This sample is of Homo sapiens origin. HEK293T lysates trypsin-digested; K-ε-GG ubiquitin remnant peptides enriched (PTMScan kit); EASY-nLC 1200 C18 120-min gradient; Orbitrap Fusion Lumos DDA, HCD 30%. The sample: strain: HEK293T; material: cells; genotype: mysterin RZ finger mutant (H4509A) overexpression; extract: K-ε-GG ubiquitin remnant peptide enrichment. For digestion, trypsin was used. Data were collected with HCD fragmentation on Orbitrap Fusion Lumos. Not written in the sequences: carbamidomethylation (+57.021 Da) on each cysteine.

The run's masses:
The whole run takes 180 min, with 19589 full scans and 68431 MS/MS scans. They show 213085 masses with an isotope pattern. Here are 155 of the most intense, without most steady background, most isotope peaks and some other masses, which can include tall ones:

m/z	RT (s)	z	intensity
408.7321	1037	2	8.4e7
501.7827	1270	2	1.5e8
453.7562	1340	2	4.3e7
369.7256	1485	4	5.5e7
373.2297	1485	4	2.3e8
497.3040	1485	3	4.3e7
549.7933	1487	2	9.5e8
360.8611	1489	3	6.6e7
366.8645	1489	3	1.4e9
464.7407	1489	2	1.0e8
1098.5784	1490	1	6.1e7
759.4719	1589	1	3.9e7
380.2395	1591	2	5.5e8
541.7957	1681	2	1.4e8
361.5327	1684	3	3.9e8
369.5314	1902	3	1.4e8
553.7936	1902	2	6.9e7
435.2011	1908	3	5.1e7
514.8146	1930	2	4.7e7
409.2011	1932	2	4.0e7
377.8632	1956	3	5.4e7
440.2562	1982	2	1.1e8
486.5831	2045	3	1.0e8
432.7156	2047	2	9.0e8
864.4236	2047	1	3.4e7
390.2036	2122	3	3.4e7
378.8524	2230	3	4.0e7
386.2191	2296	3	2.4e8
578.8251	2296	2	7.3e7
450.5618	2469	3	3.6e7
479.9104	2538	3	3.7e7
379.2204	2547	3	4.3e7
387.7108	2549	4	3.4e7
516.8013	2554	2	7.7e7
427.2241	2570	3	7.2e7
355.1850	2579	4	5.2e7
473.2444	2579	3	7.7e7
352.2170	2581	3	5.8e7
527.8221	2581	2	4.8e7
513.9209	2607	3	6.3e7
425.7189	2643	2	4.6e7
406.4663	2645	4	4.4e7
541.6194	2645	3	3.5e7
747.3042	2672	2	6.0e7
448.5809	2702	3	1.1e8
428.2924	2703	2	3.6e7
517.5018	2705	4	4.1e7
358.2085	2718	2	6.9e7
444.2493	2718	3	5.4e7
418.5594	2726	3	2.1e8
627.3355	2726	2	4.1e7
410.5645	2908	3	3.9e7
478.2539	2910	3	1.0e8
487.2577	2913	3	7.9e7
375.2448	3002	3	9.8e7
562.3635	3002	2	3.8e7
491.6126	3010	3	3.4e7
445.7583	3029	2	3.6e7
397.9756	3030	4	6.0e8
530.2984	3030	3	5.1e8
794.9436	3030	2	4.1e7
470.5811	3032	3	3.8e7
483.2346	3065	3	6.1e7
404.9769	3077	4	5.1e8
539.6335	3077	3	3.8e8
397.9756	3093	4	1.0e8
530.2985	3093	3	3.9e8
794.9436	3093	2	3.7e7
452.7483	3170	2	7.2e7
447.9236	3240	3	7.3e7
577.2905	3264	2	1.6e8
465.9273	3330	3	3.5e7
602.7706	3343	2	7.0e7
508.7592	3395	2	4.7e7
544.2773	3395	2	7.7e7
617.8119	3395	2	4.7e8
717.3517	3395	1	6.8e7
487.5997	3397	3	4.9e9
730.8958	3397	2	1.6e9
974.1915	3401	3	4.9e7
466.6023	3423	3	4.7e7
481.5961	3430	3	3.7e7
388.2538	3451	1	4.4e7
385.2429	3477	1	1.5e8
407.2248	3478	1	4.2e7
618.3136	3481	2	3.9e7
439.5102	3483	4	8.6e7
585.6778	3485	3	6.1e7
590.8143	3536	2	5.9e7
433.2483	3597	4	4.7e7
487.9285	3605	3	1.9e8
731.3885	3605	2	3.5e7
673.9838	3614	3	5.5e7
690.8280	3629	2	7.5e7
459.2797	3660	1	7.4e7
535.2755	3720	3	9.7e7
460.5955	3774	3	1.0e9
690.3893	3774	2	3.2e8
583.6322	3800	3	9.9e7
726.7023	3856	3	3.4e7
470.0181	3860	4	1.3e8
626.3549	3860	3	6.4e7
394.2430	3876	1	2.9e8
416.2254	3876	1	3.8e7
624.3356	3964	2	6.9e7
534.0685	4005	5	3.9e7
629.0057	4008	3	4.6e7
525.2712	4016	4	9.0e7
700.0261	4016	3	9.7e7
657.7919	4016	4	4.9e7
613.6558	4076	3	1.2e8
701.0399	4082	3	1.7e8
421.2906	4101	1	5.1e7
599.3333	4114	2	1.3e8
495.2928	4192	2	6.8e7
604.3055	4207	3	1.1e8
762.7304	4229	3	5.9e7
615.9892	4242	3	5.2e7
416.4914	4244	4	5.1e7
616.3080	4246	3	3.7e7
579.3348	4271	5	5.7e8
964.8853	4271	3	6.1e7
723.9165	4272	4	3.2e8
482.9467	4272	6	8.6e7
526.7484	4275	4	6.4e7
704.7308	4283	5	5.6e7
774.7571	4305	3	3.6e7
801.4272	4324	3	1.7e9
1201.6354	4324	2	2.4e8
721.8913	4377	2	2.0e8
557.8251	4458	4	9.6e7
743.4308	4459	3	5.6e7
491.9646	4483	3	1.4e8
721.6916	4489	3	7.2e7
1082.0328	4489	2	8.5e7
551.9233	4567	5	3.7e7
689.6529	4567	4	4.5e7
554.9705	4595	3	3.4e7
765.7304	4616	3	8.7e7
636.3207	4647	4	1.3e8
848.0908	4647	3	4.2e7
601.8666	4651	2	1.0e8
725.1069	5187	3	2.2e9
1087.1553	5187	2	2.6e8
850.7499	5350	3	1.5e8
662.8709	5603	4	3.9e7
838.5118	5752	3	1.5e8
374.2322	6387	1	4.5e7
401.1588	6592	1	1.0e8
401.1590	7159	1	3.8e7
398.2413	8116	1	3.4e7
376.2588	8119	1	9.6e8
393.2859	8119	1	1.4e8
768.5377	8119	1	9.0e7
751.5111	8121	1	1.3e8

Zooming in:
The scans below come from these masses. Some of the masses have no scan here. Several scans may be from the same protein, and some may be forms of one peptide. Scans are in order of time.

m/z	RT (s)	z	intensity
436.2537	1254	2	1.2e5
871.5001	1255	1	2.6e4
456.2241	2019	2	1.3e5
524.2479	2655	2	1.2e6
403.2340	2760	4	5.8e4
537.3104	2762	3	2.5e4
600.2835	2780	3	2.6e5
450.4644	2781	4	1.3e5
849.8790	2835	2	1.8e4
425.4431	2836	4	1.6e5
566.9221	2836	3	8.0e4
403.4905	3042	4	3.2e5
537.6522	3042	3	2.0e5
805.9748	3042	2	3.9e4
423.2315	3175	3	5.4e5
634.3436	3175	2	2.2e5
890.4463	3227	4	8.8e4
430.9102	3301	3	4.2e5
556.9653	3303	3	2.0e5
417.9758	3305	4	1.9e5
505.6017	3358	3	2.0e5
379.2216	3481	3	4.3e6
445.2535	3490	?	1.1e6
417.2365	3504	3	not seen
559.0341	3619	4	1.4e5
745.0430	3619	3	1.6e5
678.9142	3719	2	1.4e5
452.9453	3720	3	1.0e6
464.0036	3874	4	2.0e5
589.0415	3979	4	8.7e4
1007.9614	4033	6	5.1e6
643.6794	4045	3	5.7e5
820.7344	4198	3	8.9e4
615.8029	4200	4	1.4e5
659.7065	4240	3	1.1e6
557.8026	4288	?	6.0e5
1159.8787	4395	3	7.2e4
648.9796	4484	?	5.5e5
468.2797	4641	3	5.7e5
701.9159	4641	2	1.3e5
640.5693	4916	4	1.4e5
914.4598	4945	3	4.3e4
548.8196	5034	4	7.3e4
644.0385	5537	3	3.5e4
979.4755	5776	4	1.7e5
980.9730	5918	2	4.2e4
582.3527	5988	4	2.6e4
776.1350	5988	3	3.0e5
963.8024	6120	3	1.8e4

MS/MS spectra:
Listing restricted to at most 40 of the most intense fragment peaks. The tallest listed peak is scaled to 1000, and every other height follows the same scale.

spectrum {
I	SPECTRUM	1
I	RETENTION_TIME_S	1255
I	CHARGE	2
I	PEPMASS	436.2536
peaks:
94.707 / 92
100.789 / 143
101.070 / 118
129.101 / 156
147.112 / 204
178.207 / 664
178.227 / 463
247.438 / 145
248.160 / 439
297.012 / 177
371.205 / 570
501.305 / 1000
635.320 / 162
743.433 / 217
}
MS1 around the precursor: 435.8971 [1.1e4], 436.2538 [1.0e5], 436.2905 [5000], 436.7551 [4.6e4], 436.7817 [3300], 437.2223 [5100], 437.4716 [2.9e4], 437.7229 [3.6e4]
Assignments: {"y_1 +K": 147.112, "y_2 +T": 248.160, "y_5 +PGV": 501.305, "y_6 +K[GG]": 743.433, "b_3 +GAK[GG]": 371.205, "y_1-H2O": 129.101, "a_2": 101.070}
Leading candidate: GAK[GG]PGVTK
Confidence: 99%
Protein: DNA-directed RNA polymerase II subunit RPB2 (POLR2B, P30876)

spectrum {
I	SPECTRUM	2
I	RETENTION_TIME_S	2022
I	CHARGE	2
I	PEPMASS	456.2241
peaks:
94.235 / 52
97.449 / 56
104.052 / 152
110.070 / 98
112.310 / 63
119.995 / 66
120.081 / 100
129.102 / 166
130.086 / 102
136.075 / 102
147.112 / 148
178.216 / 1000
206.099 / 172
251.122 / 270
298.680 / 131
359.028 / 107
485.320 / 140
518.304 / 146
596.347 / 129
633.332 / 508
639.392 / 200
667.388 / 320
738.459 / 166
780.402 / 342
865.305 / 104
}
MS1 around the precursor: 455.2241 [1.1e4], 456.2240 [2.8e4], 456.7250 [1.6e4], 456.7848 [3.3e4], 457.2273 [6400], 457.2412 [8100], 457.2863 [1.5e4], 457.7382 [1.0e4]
Assignments: {"y_1 +K": 147.112, "y_4 +RNT": 518.304, "y_5 +D": 633.332, "y_6 +F": 780.402, "y_1-H2O": 129.102, "y_1-NH3": 130.086, "a_2": 251.122, "immonium M": 104.052, "immonium F": 120.081}
Leading candidate: MFDRNTK
Confidence: 98%
Protein: Serine/threonine-protein phosphatase 2A 55 kDa regulatory subunit B alpha isoform (PPP2R2A, P63151) (or a close relative)

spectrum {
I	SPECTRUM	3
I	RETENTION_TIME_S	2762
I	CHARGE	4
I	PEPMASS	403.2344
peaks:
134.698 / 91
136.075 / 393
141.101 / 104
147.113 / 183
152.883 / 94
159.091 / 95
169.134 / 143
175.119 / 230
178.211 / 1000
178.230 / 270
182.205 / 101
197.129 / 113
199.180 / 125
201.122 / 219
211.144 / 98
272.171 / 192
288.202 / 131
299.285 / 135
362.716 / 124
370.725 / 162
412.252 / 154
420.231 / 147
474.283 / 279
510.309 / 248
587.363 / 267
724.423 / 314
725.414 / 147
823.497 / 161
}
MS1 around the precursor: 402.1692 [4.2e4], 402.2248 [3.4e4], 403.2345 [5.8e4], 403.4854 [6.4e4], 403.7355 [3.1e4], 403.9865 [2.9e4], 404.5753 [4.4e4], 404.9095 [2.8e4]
Assignments: {"y_1 +R": 175.119, "y_3 +GK[GG]": 474.283, "y_4 +I": 587.363, "y_5 +H": 724.423, "y_5^2": 362.716, "y_6 +V": 823.497, "y_6^2": 412.252, "y_8^2 +PV": 510.309, "immonium Y": 136.075}
Leading candidate: LADKYPVVHIGK[GG]R
Confidence: 99%
Protein: Procollagen-lysine,2-oxoglutarate 5-dioxygenase 2 (PLOD2, O00469)

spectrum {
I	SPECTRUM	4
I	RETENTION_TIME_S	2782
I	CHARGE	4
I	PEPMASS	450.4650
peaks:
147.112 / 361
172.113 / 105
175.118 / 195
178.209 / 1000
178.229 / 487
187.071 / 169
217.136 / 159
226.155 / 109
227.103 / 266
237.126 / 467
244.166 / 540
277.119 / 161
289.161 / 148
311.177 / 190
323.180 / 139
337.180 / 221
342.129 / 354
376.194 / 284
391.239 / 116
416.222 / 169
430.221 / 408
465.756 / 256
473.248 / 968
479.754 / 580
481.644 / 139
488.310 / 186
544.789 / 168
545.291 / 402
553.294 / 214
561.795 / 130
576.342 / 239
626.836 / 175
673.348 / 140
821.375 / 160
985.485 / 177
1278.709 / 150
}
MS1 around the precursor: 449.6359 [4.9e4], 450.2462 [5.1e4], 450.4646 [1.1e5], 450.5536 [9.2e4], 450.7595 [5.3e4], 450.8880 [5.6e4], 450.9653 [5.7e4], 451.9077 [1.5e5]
Assignments: {"y_1 +R": 175.118, "y_2 +N": 289.161, "y_3 +S": 376.194, "y_4 +P": 473.248, "y_4^2": 237.126, "b_7": 985.485, "int. PED": 342.129}
Leading candidate: HSK[GG]LFEEPEDPSNR
Confidence: 90%
Protein: Serine/threonine-protein phosphatase 2A 55 kDa regulatory subunit B alpha isoform (PPP2R2A, P63151) (or a close relative)

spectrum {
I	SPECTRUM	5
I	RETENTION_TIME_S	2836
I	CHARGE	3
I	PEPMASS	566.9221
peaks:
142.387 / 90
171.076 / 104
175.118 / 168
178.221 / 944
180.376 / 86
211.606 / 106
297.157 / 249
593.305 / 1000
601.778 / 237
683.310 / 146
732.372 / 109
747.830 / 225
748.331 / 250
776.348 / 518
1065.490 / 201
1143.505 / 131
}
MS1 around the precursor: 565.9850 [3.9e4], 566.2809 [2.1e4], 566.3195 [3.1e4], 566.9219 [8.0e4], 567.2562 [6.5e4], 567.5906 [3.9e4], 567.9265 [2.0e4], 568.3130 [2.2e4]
Assignments: {"y_1 +R": 175.118, "y_5": 593.305, "y_5^2": 297.157, "y_8 +K[GG]DD": 1065.490, "y_9^2 +H": 601.778, "y_10^2 +Y": 683.310, "y_11^2 +E": 747.830, "y_12^2 +G": 776.348, "y_11^2 M+1": 748.331}
Leading candidate: FGEYHK[GG]DDPSSFR
Confidence: 99%
Protein: Protein transport protein Sec23A (SEC23A, Q15436)

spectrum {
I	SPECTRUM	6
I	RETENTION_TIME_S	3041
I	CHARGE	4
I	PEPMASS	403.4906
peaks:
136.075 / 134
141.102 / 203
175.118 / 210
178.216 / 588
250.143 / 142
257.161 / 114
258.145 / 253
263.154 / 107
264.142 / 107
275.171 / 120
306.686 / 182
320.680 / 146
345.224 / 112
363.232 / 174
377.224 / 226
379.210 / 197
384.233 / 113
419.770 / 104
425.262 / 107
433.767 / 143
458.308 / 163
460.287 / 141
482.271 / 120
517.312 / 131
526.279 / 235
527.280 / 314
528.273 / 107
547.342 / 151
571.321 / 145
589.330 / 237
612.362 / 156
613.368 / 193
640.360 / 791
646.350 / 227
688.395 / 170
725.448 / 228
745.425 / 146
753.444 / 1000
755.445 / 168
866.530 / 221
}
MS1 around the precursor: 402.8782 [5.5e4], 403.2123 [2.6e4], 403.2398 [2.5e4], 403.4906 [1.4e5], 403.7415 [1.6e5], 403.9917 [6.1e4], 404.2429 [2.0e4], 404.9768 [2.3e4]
Assignments: {"y_2 +QK": 275.171, "y_3 +K[GG]": 517.312, "y_4 +E": 646.350, "y_5 +V": 745.425, "b_4": 527.280, "b_4^2": 264.142, "b_5 +L": 640.360, "b_5^2": 320.680, "b_6 +L": 753.444, "b_6^2": 377.224, "b_7 +I": 866.530, "b_7^2": 433.767, "y_2-H2O": 257.161, "y_2-NH3": 258.145, "b_7-NH3^2": 425.262, "a_5": 612.362, "a_6": 725.448}
Leading candidate: ICRPLLIVEK[GG]QK
Confidence: 99%
Protein: DNA-directed RNA polymerase II subunit RPB2 (POLR2B, P30876)

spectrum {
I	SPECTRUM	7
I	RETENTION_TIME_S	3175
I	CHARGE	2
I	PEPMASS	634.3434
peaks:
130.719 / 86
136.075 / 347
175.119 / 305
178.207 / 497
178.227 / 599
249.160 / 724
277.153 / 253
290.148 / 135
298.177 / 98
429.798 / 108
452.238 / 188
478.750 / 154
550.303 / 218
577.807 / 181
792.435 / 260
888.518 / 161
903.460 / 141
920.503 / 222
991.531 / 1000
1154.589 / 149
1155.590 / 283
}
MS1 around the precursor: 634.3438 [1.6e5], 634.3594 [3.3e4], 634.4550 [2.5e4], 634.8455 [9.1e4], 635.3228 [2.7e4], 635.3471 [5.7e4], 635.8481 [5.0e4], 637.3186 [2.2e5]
Assignments: {"y_1 +R": 175.119, "y_2 +D": 290.148, "y_4 +FI": 550.303, "y_5 +K[GG]": 792.435, "y_6 +Q": 920.503, "y_7 +A": 991.531, "y_8 +Y": 1154.589, "y_8^2": 577.807, "b_2 +IY": 277.153, "y_6-NH3": 903.460, "y_6-NH3^2": 452.238, "a_2": 249.160, "immonium Y": 136.075}
Leading candidate: IYAQK[GG]FIDR
Confidence: 99%
Protein: DNA-directed RNA polymerase II subunit RPB2 (POLR2B, P30876)

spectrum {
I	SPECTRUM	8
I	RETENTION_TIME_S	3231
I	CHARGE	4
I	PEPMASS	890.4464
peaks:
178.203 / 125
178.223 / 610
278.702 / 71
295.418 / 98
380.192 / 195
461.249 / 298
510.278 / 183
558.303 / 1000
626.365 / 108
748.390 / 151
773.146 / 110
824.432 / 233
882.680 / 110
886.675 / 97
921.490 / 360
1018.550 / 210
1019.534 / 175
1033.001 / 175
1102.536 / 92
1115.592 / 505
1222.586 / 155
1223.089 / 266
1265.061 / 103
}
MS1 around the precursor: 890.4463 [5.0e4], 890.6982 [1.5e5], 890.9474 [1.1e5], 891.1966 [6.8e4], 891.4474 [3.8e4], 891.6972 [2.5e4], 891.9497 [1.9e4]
Assignments: {"y_7": 824.432, "y_8 +P": 921.490, "y_8^2": 461.249, "y_9 +P": 1018.550, "y_10 +P": 1115.592, "y_10^2": 558.303, "b_6": 626.365, "b_21^2": 1033.001, "b_25^2": 1222.586, "int. QPPG": 380.192, "b_25^2 M+1": 1223.089}
Leading candidate: GAAK[GG]AIASASASASGPCVHQQPPGQPPPPQLSSHR
Confidence: 60%
Not ruled out: another sequence or form 40%
Protein: Isoform 4 of UDP-galactose translocator (SLC35A2, P78381-4) (or a close relative), if the peptide is right

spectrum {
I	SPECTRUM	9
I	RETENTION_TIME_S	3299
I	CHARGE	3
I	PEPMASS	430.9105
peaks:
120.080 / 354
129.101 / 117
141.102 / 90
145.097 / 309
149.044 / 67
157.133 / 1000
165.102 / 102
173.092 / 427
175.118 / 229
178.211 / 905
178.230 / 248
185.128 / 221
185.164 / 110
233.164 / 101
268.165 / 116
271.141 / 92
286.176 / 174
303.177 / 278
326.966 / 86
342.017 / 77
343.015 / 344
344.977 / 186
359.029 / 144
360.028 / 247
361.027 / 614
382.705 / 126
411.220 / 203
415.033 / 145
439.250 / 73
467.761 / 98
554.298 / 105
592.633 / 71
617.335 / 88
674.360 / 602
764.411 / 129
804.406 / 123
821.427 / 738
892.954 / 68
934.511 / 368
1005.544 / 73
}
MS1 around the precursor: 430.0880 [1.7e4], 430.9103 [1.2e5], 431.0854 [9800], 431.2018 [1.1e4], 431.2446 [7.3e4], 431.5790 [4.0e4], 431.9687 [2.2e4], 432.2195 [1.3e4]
Assignments: {"y_1 +R": 175.118, "y_2 +Q": 303.177, "y_4 +K[GG]E": 674.360, "y_5 +F": 821.427, "y_5^2": 411.220, "y_6 +L": 934.511, "y_6^2": 467.761, "y_7 +A": 1005.544, "b_2 +AL": 185.128, "b_3 +T": 286.176, "y_5-NH3": 804.406, "b_3-H2O": 268.165, "a_2": 157.133, "int. TA-CO": 145.097, "int. TA": 173.092, "immonium F": 120.080}
Leading candidate: ALTALFK[GG]EQR
Confidence: 99%
Protein: Ataxin-10 (ATXN10, Q9UBB4)

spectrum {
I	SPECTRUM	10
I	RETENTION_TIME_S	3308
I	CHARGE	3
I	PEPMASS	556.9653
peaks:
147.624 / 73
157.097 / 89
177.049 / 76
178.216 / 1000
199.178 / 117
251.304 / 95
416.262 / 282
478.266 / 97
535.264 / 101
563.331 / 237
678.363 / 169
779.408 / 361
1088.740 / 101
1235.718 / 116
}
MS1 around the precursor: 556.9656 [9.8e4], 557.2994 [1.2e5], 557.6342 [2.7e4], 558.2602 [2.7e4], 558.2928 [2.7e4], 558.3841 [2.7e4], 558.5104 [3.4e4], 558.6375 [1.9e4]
Assignments: {"y_4": 416.262, "y_5 +F": 563.331, "y_6 +D": 678.363, "y_7 +T": 779.408, "b_5": 535.264, "a_2": 157.097}
Leading candidate: SPNHVK[GG]ITDFGLAR
Confidence: 90%
Protein: Receptor tyrosine-protein kinase erbB-2 (ERBB2, P04626) (or a close relative)

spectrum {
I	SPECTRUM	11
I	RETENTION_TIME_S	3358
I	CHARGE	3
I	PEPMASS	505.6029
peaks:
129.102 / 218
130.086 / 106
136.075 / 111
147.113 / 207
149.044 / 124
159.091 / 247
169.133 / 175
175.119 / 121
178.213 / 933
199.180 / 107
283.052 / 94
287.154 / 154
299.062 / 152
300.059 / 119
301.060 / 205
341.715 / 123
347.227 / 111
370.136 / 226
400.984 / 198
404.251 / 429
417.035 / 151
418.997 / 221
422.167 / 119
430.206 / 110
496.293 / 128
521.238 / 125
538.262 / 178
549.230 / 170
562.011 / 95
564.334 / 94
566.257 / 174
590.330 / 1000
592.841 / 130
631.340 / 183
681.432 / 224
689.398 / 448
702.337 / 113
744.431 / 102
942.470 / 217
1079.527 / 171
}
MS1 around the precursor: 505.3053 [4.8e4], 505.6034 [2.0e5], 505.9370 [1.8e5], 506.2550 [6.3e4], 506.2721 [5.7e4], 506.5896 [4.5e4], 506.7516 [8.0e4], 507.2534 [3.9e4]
Assignments: {"y_1 +K": 147.113, "y_3 +SI": 347.227, "y_4 +G": 404.251, "y_5 +W": 590.330, "y_6 +V": 689.398, "y_9^2 +PVK[GG]": 564.334, "y_10^2 +G": 592.841, "y_1-H2O": 129.102, "y_1-NH3": 130.086, "y_5-NH3^2": 287.154, "b_4-H2O": 370.136, "b_6-H2O": 566.257, "int. VWGS": 430.206, "immonium W": 159.091}
Leading candidate: ESNGPVK[GG]VWGSIK
Confidence: 99%
Protein: Superoxide dismutase [Cu-Zn] (SOD1, P00441)

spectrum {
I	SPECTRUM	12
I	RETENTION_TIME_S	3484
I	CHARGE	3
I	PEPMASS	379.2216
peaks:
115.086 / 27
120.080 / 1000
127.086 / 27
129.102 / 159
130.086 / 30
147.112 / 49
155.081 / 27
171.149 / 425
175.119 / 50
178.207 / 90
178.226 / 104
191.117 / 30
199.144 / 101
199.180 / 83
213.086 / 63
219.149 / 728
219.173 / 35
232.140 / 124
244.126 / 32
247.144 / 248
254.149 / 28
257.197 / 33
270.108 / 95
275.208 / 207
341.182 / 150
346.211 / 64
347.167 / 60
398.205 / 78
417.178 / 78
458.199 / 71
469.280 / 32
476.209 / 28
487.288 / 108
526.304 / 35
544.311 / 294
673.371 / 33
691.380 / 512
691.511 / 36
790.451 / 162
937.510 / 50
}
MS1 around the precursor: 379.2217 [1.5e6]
Assignments: {"y_1 +K": 147.112, "y_2 +K": 275.208, "y_4 +PD": 487.288, "y_5 +G": 544.311, "y_6 +F": 691.380, "y_7 +V": 790.451, "y_8 +F": 937.510, "b_2 +VV": 199.144, "b_3 +F": 346.211, "y_1-H2O": 129.102, "y_1-NH3": 130.086, "y_2-H2O": 257.197, "y_4-H2O": 469.280, "y_5-H2O": 526.304, "y_6-H2O": 673.371, "a_2": 171.149, "int. GP-CO": 127.086, "int. GP": 155.081, "int. PD": 213.086, "int. VF-CO": 219.149, "int. VF": 247.144, "int. GPD": 270.108, "int. PDK": 341.182, "int. GPDK": 398.205, "int. FGPD": 417.178, "immonium F": 120.080}
Leading candidate: VVFVFGPDKK
Confidence: 99%
Protein: Peroxiredoxin-6 (PRDX6, P30041)

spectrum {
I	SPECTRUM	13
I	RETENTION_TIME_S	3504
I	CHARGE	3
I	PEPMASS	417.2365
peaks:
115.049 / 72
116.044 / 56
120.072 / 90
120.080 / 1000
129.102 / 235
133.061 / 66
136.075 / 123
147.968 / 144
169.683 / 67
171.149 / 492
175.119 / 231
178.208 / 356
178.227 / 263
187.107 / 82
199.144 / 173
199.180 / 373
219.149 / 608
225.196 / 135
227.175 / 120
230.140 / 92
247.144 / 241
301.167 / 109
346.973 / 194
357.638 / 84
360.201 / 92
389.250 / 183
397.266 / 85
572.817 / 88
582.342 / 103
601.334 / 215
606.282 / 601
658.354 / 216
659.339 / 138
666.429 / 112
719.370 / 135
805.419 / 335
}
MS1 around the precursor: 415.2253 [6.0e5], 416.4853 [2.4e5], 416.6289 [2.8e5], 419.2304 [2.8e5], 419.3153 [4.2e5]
Relative to scan 12, the neutral mass is about 114.04 Da heavier. Shared peaks include that scan's b_2. Moved by the same mass: that scan's y_2 to 389.250, y_4 to 601.334, y_5 to 658.354, y_6 to 805.419.
Assignments: {"y_2 +K[GG]K": 389.250, "y_4 +PD": 601.334, "y_4^2": 301.167, "y_5 +G": 658.354, "y_6 +F": 805.419, "b_2 +VV": 199.144, "y_1-H2O": 129.102, "a_2": 171.149, "immonium F": 120.080}
Leading candidate: VVFVFGPDK[GG]K
Confidence: 98%
Protein: Peroxiredoxin-6 (PRDX6, P30041)

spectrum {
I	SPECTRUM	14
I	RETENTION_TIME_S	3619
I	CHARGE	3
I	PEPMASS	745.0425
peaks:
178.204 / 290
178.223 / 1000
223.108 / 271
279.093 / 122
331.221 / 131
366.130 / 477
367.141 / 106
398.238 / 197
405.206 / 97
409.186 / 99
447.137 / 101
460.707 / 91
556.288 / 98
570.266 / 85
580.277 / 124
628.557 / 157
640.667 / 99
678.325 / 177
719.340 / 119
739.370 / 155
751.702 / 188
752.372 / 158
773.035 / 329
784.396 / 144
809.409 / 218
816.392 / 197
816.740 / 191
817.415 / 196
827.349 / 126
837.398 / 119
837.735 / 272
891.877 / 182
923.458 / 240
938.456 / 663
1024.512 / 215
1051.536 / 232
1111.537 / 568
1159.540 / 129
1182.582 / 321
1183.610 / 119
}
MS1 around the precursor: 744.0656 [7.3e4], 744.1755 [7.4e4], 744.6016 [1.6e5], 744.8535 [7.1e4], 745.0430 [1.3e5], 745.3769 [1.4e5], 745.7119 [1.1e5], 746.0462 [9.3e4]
Assignments: {"y_5": 580.277, "y_7 +TK[GG]": 923.458, "y_8 +T": 1024.512, "y_9 +S": 1111.537, "y_10 +A": 1182.582, "b_4": 409.186, "b_8": 809.409, "b_8^2": 405.206, "b_9 +E": 938.456, "b_10 +L": 1051.536, "y_14-NH3^2": 817.415, "b_7-H2O": 678.325, "precursor-NH3^3": 739.370}
Leading candidate: AEHASSLLELASTTK[GG]CSSVK
Confidence: 90%
Protein: E3 ubiquitin-protein ligase UBR4 (UBR4, Q5T4S7)

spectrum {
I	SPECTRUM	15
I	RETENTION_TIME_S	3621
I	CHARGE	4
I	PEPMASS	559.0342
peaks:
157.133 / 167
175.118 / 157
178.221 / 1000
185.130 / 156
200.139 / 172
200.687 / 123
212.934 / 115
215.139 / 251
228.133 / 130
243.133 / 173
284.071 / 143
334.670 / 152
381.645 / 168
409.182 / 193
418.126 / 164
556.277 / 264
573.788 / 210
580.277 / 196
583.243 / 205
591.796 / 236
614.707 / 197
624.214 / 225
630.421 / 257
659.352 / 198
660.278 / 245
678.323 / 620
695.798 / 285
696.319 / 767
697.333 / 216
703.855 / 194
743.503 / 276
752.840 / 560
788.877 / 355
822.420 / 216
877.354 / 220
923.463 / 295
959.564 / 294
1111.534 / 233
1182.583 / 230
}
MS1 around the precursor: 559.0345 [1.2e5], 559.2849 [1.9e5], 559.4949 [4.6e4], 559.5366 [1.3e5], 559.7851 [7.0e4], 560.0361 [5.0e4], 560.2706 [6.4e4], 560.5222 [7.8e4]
The same neutral mass as scan 14, in a different charge state and at about the same time. Recurring here: that scan's b_4, y_5, y_7, y_9 and y_10.
Assignments: {"y_5": 580.277, "y_6 +K[GG]": 822.420, "y_7 +T": 923.463, "y_9 +ST": 1111.534, "y_9^2": 556.277, "y_10 +A": 1182.583, "y_10^2": 591.796, "b_4": 409.182, "b_6 +SS": 583.243, "b_7 +L": 696.319, "y_12-H2O^2": 703.855, "b_7-H2O": 678.323}
Leading candidate: AEHASSLLELASTTK[GG]CSSVK
Confidence: 90%
Protein: E3 ubiquitin-protein ligase UBR4 (UBR4, Q5T4S7)

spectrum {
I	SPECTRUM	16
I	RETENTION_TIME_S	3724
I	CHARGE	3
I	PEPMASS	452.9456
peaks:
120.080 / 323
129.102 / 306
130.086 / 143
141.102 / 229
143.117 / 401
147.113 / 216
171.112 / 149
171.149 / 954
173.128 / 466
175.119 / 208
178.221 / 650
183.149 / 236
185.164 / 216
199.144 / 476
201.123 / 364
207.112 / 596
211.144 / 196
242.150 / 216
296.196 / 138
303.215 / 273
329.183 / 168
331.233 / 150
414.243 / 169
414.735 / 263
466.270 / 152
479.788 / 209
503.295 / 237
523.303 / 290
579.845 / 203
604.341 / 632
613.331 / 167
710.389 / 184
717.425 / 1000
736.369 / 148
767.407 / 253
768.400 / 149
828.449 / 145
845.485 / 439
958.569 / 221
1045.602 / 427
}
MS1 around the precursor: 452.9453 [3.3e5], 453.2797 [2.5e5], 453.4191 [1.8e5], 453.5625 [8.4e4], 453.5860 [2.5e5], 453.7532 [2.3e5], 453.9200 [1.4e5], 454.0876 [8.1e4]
Assignments: {"y_1 +R": 175.119, "y_2 +K": 303.215, "y_4 +AE": 503.295, "y_5 +T": 604.341, "y_6 +L": 717.425, "y_7 +Q": 845.485, "y_8 +L": 958.569, "y_8^2": 479.788, "y_9 +S": 1045.602, "y_9^2": 523.303, "y_10^2 +I": 579.845, "b_2 +VV": 199.144, "y_3-H2O": 414.243, "y_7-NH3^2": 414.735, "a_2": 171.149, "int. IS-CO": 173.128, "int. IS": 201.123, "int. LQ": 242.150, "int. SLQ": 329.183}
Leading candidate: VVISLQLTAEKR
Confidence: 99%
Protein: Peroxiredoxin-6 (PRDX6, P30041)

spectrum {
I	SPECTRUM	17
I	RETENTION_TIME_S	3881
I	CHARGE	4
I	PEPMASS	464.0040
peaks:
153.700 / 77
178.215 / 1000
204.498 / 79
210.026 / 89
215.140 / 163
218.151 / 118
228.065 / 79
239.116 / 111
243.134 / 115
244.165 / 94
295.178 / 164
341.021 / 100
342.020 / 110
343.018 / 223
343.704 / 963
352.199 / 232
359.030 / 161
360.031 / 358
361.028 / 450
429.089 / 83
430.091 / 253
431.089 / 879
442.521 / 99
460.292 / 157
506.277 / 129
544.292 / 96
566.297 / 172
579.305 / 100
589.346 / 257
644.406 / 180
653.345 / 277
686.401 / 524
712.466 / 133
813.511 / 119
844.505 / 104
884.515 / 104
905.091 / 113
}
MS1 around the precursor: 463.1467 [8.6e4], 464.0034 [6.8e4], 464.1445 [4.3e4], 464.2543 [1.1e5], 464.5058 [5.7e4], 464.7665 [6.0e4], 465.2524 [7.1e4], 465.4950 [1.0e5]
Assignments: {"y_2 +AK": 218.151, "y_3 +K[GG]": 460.292, "y_5 +AL": 644.406, "y_7 +AE": 844.505, "b_2 +TH": 239.116, "b_3 +L": 352.199, "b_5 +PG": 506.277, "b_6 +F": 653.345}
Leading candidate: THLPGFVEQAEALK[GG]AK
Confidence: 98%
Protein: Peroxiredoxin-5, mitochondrial (PRDX5, P30044)

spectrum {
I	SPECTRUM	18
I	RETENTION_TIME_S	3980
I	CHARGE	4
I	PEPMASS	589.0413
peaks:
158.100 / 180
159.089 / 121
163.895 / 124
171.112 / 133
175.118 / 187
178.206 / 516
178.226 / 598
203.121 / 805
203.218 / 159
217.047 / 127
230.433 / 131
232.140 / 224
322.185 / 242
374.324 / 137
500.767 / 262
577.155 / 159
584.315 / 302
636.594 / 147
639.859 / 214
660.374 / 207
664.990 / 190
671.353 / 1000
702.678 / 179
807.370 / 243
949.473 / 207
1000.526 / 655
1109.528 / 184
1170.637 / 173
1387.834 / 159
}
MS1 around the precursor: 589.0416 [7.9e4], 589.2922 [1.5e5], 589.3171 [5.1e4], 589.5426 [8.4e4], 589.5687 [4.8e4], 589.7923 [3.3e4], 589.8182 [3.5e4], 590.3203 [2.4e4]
Assignments: {"y_1 +R": 175.118, "y_2 +F": 322.185, "y_4 +YV": 584.315, "y_5 +S": 671.353, "y_7 +SK[GG]": 1000.526, "y_7^2": 500.767, "y_9 +GI": 1170.637, "a_2": 203.121, "int. LG": 171.112}
Leading candidate: MVQVHELGCEGISK[GG]SYVFR
Confidence: 90%
Protein: Protein transport protein Sec23A (SEC23A, Q15436)

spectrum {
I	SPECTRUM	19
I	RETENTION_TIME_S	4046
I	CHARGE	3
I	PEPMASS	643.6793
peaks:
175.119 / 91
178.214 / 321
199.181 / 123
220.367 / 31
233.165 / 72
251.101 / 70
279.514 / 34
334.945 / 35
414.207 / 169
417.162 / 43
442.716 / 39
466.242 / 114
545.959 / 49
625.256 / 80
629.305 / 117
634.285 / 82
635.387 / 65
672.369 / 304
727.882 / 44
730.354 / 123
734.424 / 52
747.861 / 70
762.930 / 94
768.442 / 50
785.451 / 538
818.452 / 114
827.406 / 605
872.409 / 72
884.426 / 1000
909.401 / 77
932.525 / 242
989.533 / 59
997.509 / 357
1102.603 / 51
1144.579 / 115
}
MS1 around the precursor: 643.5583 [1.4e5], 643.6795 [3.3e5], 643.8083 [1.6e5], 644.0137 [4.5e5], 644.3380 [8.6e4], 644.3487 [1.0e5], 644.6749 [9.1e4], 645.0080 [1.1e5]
Assignments: {"y_1 +R": 175.119, "y_3 +YQ": 466.242, "y_4 +Y": 629.305, "y_5 +T": 730.354, "y_6 +P": 827.406, "y_6^2": 414.207, "y_7 +G": 884.426, "y_7^2": 442.716, "y_8 +I": 997.509, "y_9 +F": 1144.579, "b_5": 672.369, "b_6 +I": 785.451, "b_7 +F": 932.525, "y_12-H2O^2": 727.882}
Leading candidate: K[GG]ITSQIFIGPTYYQR
Confidence: 99%
Protein: DNA-directed RNA polymerase II subunit RPB2 (POLR2B, P30876)

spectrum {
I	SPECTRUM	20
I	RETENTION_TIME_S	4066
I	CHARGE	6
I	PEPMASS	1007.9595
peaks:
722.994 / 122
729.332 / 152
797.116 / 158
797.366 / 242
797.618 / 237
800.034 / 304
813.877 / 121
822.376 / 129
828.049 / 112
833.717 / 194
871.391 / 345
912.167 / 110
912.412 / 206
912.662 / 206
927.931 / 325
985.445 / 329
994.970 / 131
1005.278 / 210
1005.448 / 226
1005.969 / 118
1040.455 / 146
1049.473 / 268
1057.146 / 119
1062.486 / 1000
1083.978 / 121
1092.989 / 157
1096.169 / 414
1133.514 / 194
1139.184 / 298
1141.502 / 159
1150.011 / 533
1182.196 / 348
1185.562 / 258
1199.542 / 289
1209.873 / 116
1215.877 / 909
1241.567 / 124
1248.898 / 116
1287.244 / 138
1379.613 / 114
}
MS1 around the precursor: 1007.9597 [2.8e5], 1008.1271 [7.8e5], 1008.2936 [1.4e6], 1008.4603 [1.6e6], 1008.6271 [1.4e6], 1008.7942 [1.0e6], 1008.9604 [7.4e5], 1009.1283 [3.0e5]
Assignments: none made
Leading candidate: not identified

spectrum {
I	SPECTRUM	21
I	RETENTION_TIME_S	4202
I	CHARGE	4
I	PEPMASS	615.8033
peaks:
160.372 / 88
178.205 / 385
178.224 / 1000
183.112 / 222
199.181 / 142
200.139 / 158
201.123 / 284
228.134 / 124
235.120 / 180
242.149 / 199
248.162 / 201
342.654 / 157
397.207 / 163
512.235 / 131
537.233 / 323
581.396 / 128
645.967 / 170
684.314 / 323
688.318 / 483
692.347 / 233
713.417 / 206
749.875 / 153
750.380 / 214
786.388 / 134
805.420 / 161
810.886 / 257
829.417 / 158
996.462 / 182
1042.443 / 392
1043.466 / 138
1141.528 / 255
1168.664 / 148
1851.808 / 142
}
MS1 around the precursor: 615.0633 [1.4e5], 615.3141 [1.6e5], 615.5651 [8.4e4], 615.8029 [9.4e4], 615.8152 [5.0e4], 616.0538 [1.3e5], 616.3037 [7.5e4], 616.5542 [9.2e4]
Assignments: {"y_2 +TK": 248.162, "y_4 +CE": 537.233, "y_5 +F": 684.314, "y_5^2": 342.654, "y_9": 1042.443, "y_10 +V": 1141.528, "y_12^2 +PH": 688.318, "a_2": 201.123}
Leading candidate: EVLQK[GG]EMLPHVGVSDFCETK
Confidence: 90%
Protein: DNA-directed RNA polymerase II subunit RPB2 (POLR2B, P30876)

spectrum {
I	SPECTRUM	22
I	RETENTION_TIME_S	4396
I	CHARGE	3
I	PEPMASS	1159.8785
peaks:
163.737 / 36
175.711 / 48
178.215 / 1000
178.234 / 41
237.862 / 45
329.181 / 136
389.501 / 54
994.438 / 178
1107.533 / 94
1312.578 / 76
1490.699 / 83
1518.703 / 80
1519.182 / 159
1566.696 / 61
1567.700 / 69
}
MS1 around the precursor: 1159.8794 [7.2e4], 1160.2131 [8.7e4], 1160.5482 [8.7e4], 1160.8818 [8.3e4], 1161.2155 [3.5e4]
Assignments: {"y_9": 994.438, "y_10 +I": 1107.533, "y_14": 1566.696, "y_27^2": 1518.703, "b_4": 329.181, "y_14 M+1": 1567.700}
Leading candidate: ISGAIGPCVSLNSK[GG]GPCVSENEIGTGGTCQWK
Confidence: 60%
Not ruled out: another sequence or form 40%
Protein: Protein transport protein Sec23A (SEC23A, Q15436), if the peptide is right

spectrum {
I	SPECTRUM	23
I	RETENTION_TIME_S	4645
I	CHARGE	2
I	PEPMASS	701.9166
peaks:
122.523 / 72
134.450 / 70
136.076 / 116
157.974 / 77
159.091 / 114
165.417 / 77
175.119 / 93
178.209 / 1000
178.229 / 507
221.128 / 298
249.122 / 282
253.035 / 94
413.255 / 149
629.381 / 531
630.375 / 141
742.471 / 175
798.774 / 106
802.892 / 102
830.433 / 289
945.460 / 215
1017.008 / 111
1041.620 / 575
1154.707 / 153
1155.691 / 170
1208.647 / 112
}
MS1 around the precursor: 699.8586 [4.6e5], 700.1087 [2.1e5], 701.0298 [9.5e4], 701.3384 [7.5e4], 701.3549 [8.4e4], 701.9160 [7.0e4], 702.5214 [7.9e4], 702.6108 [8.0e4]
Assignments: {"y_1 +R": 175.119, "y_5": 629.381, "y_6 +I": 742.471, "y_8 +GK[GG]": 1041.620, "y_9 +I": 1154.707, "b_2 +TF": 249.122, "a_2": 221.128}
Leading candidate: TFIGK[GG]IPIMLR
Confidence: 99%
Protein: DNA-directed RNA polymerase II subunit RPB2 (POLR2B, P30876)

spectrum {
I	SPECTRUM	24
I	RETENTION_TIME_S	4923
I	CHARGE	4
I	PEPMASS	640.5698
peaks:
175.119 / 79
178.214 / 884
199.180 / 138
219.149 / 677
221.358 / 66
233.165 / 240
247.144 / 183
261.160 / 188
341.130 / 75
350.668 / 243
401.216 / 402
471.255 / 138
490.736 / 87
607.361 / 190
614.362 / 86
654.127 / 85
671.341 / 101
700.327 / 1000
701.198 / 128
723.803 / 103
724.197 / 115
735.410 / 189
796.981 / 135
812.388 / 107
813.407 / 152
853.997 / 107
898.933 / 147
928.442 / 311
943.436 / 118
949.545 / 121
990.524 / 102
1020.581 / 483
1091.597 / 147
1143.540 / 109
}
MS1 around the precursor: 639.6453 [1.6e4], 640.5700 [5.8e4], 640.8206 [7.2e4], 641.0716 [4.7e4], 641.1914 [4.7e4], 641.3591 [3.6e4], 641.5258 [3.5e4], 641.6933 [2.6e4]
Assignments: {"y_1 +R": 175.119, "y_3 +PE": 401.216, "y_6 +PSD": 700.327, "y_6^2": 350.668, "y_7 +L": 813.407, "y_8 +D": 928.442, "b_2 +FV": 247.144, "a_2": 219.149, "int. LK[GG]D": 471.255}
Leading candidate: FVSTPFHEIMSLK[GG]DLPSDPER
Confidence: 90%
Protein: Mitotic checkpoint serine/threonine-protein kinase BUB1 beta (BUB1B, O60566)

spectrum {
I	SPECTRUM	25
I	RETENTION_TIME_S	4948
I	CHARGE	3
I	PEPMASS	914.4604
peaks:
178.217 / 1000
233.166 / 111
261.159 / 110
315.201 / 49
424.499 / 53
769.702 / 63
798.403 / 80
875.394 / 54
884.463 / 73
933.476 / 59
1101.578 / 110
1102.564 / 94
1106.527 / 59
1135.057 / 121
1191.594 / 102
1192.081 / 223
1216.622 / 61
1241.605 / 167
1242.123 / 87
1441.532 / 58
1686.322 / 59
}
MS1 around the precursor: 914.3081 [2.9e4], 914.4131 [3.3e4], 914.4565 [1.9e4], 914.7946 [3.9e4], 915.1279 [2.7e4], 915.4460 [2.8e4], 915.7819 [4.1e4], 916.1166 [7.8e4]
Assignments: {"y_9": 1101.578, "y_10 +D": 1216.622, "y_12^2 +HK[GG]": 798.403, "y_19^2": 1191.594, "b_2 +IF": 261.159, "a_2": 233.166}
Leading candidate: IFVNGCWVGIHK[GG]DPEQLMNTLR
Confidence: 60%
Not ruled out: another sequence or form 40%
Protein: DNA-directed RNA polymerase II subunit RPB2 (POLR2B, P30876), if the peptide is right

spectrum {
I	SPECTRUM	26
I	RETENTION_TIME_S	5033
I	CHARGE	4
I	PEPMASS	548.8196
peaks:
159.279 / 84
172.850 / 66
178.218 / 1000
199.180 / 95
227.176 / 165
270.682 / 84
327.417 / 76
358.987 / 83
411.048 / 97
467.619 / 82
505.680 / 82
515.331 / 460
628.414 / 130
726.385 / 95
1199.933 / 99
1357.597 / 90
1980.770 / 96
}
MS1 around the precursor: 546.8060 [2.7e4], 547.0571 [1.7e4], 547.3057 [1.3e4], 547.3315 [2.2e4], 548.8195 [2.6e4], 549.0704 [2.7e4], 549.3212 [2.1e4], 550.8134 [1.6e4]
Assignments: {"y_4": 515.331, "y_5 +L": 628.414, "b_2 +IL": 227.176, "b_12^2": 726.385, "a_2": 199.180}
Leading candidate: ILLFK[GG]HDPTSANLLQLVR
Confidence: 60%
Not ruled out: another sequence or form 40%
Protein: Serine/threonine-protein kinase D2 (PRKD2, Q9BZL6), if the peptide is right

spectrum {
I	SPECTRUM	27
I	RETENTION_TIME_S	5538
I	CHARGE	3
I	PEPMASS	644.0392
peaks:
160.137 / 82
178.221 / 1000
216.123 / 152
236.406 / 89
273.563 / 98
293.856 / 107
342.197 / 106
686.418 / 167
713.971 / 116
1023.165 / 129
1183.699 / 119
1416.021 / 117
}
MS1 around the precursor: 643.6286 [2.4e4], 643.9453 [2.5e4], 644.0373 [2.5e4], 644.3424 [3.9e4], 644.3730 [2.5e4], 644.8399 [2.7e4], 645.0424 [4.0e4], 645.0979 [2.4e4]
Assignments: {"y_6": 686.418, "b_3 +LDL": 342.197}
Leading candidate: LDLITVEAFK[GG]PILSTR
Confidence: 60%
Not ruled out: another sequence or form 40%
Protein: Proteasome assembly chaperone 1 (PSMG1, O95456), if the peptide is right

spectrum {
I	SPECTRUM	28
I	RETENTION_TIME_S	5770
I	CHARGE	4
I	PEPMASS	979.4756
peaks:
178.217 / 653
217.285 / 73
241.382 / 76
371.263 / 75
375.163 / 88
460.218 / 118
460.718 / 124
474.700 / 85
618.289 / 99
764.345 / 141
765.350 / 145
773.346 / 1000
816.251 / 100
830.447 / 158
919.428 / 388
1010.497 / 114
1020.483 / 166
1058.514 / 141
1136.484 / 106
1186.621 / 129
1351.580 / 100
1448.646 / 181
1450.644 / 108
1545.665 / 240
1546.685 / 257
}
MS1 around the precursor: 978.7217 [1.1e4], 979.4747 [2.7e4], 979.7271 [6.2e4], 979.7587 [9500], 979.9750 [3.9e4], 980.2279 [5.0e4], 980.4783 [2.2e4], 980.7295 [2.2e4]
Assignments: {"y_5": 618.289, "y_6 +F": 765.350, "y_8 +PG": 919.428, "y_8^2": 460.218, "y_9 +T": 1020.483, "y_12 +DTD": 1351.580, "y_13 +P": 1448.646, "y_14 +P": 1545.665, "y_14^2": 773.346, "b_10": 1058.514, "b_11 +K": 1186.621, "y_14-H2O^2": 764.345, "b_18-NH3^2": 1010.497, "y_8^2 M+1": 460.718}
Leading candidate: GLAEALQM[Oxidation]EVKPYNVYITVAYPPDTDTPGFAEENR
Confidence: 90%
Protein: 3-ketodihydrosphingosine reductase (KDSR, Q06136)

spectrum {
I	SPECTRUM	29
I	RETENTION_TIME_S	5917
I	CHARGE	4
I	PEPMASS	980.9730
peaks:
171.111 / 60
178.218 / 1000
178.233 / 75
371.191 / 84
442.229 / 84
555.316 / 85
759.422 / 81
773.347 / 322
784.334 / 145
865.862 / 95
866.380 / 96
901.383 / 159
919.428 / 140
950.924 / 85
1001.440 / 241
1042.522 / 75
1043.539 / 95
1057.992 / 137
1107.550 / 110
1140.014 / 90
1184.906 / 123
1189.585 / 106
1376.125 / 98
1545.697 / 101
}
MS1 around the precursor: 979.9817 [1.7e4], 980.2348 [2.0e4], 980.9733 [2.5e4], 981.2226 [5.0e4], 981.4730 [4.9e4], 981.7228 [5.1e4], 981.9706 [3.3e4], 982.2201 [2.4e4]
Assignments: {"y_8": 919.428, "y_14^2": 784.334, "y_15^2 +Y": 865.862, "y_16^2 +A": 901.383, "y_17^2 +V": 950.924, "y_18^2 +T": 1001.440, "y_19^2 +I": 1057.992, "y_24^2": 1376.125, "b_2 +GL": 171.111, "b_4 +AE": 371.191, "b_5 +A": 442.229, "b_6 +L": 555.316, "b_10": 1042.522, "y_27-NH3^2": 1545.697}
Leading candidate: GLAEALQMEVKPYNVYITVAYPPDTDTPGFAEENR plus a sodium ion in place of a proton (+21.982 Da), site not determined
Confidence: 40%
Not ruled out: another sequence or form 60%
Protein: 3-ketodihydrosphingosine reductase (KDSR, Q06136), if the peptide is right

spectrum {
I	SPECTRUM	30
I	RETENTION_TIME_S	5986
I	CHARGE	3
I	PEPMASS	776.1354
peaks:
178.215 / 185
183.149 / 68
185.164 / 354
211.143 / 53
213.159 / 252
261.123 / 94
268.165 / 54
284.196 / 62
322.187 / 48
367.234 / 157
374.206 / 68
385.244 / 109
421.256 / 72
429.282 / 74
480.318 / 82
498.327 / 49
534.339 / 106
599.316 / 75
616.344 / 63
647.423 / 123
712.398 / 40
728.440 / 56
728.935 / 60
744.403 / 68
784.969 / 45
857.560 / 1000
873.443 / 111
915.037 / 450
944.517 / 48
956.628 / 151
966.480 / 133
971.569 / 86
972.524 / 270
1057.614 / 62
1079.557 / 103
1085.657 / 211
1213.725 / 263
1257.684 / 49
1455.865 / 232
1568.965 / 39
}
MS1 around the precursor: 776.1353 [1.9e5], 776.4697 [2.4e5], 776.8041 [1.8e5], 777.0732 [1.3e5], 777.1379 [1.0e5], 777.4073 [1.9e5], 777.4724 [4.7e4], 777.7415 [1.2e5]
Assignments: {"y_2 +FR": 322.187, "y_3 +V": 421.256, "y_4 +I": 534.339, "y_5 +I": 647.423, "y_7 +PI": 857.560, "y_7^2": 429.282, "y_8 +V": 956.628, "y_10 +QE": 1213.725, "y_11 +K[GG]": 1455.865, "y_11^2": 728.440, "y_12 +I": 1568.965, "y_14^2 +PY": 915.037, "y_15^2 +L": 971.569, "y_17^2 +AT": 1057.614, "b_2 +IV": 213.159, "b_3 +A": 284.196, "b_4 +T": 385.244, "b_5 +L": 498.327, "b_4-H2O": 367.234, "b_5-H2O": 480.318, "a_2": 185.164, "int. LP-CO": 183.149, "int. LP": 211.143, "int. PY": 261.123, "int. LPY": 374.206, "int. K[GG]QEV": 599.316, "int. PYIK[GG]": 616.344, "int. PYIK[GG]Q": 744.403, "int. PYIK[GG]QE": 873.443, "y_11^2 M+1": 728.935}
Leading candidate: IVATLPYIK[GG]QEVPIIIVFR
Confidence: 99%
Protein: DNA-directed RNA polymerase II subunit RPB2 (POLR2B, P30876)

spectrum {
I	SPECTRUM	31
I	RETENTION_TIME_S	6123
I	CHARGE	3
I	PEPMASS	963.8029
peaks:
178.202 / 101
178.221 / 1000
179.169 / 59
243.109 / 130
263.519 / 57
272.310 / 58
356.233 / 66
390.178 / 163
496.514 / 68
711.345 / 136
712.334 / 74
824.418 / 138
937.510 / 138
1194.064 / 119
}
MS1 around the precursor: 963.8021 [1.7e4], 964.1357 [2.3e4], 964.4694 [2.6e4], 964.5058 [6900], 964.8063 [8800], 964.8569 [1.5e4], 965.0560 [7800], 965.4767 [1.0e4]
Assignments: {"y_7": 711.345, "y_8 +I": 824.418, "y_9 +L": 937.510, "y_20^2": 1194.064, "b_2 +NQ": 243.109, "b_3 +F": 390.178}
Leading candidate: NQFIPCMDK[GG]LFDESILIGSGYTAR
Confidence: 90%
Protein: Transformation/transcription domain-associated protein (TRRAP, Q9Y4A5)

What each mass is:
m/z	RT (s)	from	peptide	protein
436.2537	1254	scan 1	GAK[GG]PGVTK	POLR2B
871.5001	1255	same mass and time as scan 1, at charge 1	GAK[GG]PGVTK	POLR2B
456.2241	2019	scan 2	MFDRNTK	PPP2R2A (or a close relative)
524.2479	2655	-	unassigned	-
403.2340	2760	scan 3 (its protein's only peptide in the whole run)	LADKYPVVHIGK[GG]R	PLOD2 (rests on one peptide)
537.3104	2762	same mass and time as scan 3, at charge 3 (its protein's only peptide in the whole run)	LADKYPVVHIGK[GG]R	PLOD2 (rests on one peptide)
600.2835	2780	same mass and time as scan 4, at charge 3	HSK[GG]LFEEPEDPSNR	PPP2R2A (or a close relative)
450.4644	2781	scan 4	HSK[GG]LFEEPEDPSNR	PPP2R2A (or a close relative)
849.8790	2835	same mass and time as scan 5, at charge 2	FGEYHK[GG]DDPSSFR	SEC23A
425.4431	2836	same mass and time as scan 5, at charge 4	FGEYHK[GG]DDPSSFR	SEC23A
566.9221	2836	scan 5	FGEYHK[GG]DDPSSFR	SEC23A
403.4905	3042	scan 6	ICRPLLIVEK[GG]QK	POLR2B
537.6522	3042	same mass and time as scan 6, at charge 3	ICRPLLIVEK[GG]QK	POLR2B
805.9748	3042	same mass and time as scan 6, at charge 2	ICRPLLIVEK[GG]QK	POLR2B
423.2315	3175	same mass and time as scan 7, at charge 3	IYAQK[GG]FIDR	POLR2B
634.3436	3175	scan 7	IYAQK[GG]FIDR	POLR2B
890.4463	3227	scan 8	GAAK[GG]AIASASASASGPCVHQQPPGQPPPPQLSSHR (uncertain)	SLC35A2 (or a close relative), if the peptide is right
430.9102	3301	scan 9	ALTALFK[GG]EQR	ATXN10
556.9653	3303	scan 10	SPNHVK[GG]ITDFGLAR	ERBB2 (or a close relative)
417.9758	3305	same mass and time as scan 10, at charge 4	SPNHVK[GG]ITDFGLAR	ERBB2 (or a close relative)
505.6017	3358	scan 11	ESNGPVK[GG]VWGSIK	SOD1
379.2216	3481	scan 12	VVFVFGPDKK	PRDX6
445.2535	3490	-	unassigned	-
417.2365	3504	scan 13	VVFVFGPDK[GG]K	PRDX6
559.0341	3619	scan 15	AEHASSLLELASTTK[GG]CSSVK	UBR4
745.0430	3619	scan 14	AEHASSLLELASTTK[GG]CSSVK	UBR4
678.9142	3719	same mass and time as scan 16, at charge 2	VVISLQLTAEKR	PRDX6
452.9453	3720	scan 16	VVISLQLTAEKR	PRDX6
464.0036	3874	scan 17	THLPGFVEQAEALK[GG]AK	PRDX5
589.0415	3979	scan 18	MVQVHELGCEGISK[GG]SYVFR	SEC23A
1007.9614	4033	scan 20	unassigned	-
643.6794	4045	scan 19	K[GG]ITSQIFIGPTYYQR	POLR2B
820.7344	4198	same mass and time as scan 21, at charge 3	EVLQK[GG]EMLPHVGVSDFCETK	POLR2B
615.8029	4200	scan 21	EVLQK[GG]EMLPHVGVSDFCETK	POLR2B
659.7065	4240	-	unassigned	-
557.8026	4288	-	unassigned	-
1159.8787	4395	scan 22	ISGAIGPCVSLNSK[GG]GPCVSENEIGTGGTCQWK (uncertain)	SEC23A, if the peptide is right
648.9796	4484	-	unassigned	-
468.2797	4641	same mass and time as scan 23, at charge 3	TFIGK[GG]IPIMLR	POLR2B
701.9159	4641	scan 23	TFIGK[GG]IPIMLR	POLR2B
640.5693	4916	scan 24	FVSTPFHEIMSLK[GG]DLPSDPER	BUB1B
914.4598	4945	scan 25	IFVNGCWVGIHK[GG]DPEQLMNTLR (uncertain)	POLR2B, if the peptide is right
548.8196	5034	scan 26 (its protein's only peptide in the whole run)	ILLFK[GG]HDPTSANLLQLVR (uncertain)	PRKD2, if the peptide is right (rests on one peptide)
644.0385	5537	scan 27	LDLITVEAFK[GG]PILSTR (uncertain)	PSMG1, if the peptide is right
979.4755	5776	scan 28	GLAEALQM[Oxidation]EVKPYNVYITVAYPPDTDTPGFAEENR	KDSR
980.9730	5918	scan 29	GLAEALQMEVKPYNVYITVAYPPDTDTPGFAEENR plus a sodium ion in place of a proton (+21.982 Da), site not determined (only a guess)	KDSR, if the peptide is right
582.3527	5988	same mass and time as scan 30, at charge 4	IVATLPYIK[GG]QEVPIIIVFR	POLR2B
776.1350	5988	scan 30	IVATLPYIK[GG]QEVPIIIVFR	POLR2B
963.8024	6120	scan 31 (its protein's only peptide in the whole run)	NQFIPCMDK[GG]LFDESILIGSGYTAR	TRRAP (rests on one peptide)

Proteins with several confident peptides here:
- Scans 1, 6, 7, 19, 21, 23 and 30: 7 peptides of DNA-directed RNA polymerase II subunit RPB2 (POLR2B, P30876). These scans cover residues 147-157, 256-274, 325-332, 341-360, 417-425, 621-632 and 1036-1050 of its 1174 residues. Scan 25 may belong here too.
- Scans 2 and 4: 2 peptides of Serine/threonine-protein phosphatase 2A 55 kDa regulatory subunit B alpha isoform (PPP2R2A, P63151). These scans cover residues 265-278 and 368-374 of its 447 residues. Each could also come from a close relative.
- Scans 5 and 18: 2 peptides of Protein transport protein Sec23A (SEC23A, Q15436). These scans cover residues 172-190 and 557-569 of its 765 residues. Scan 22 may belong here too.
- Scans 12, 13 and 16: 2 peptides of Peroxiredoxin-6 (PRDX6, P30041). These scans cover residues 133-142 and 163-174 of its 224 residues.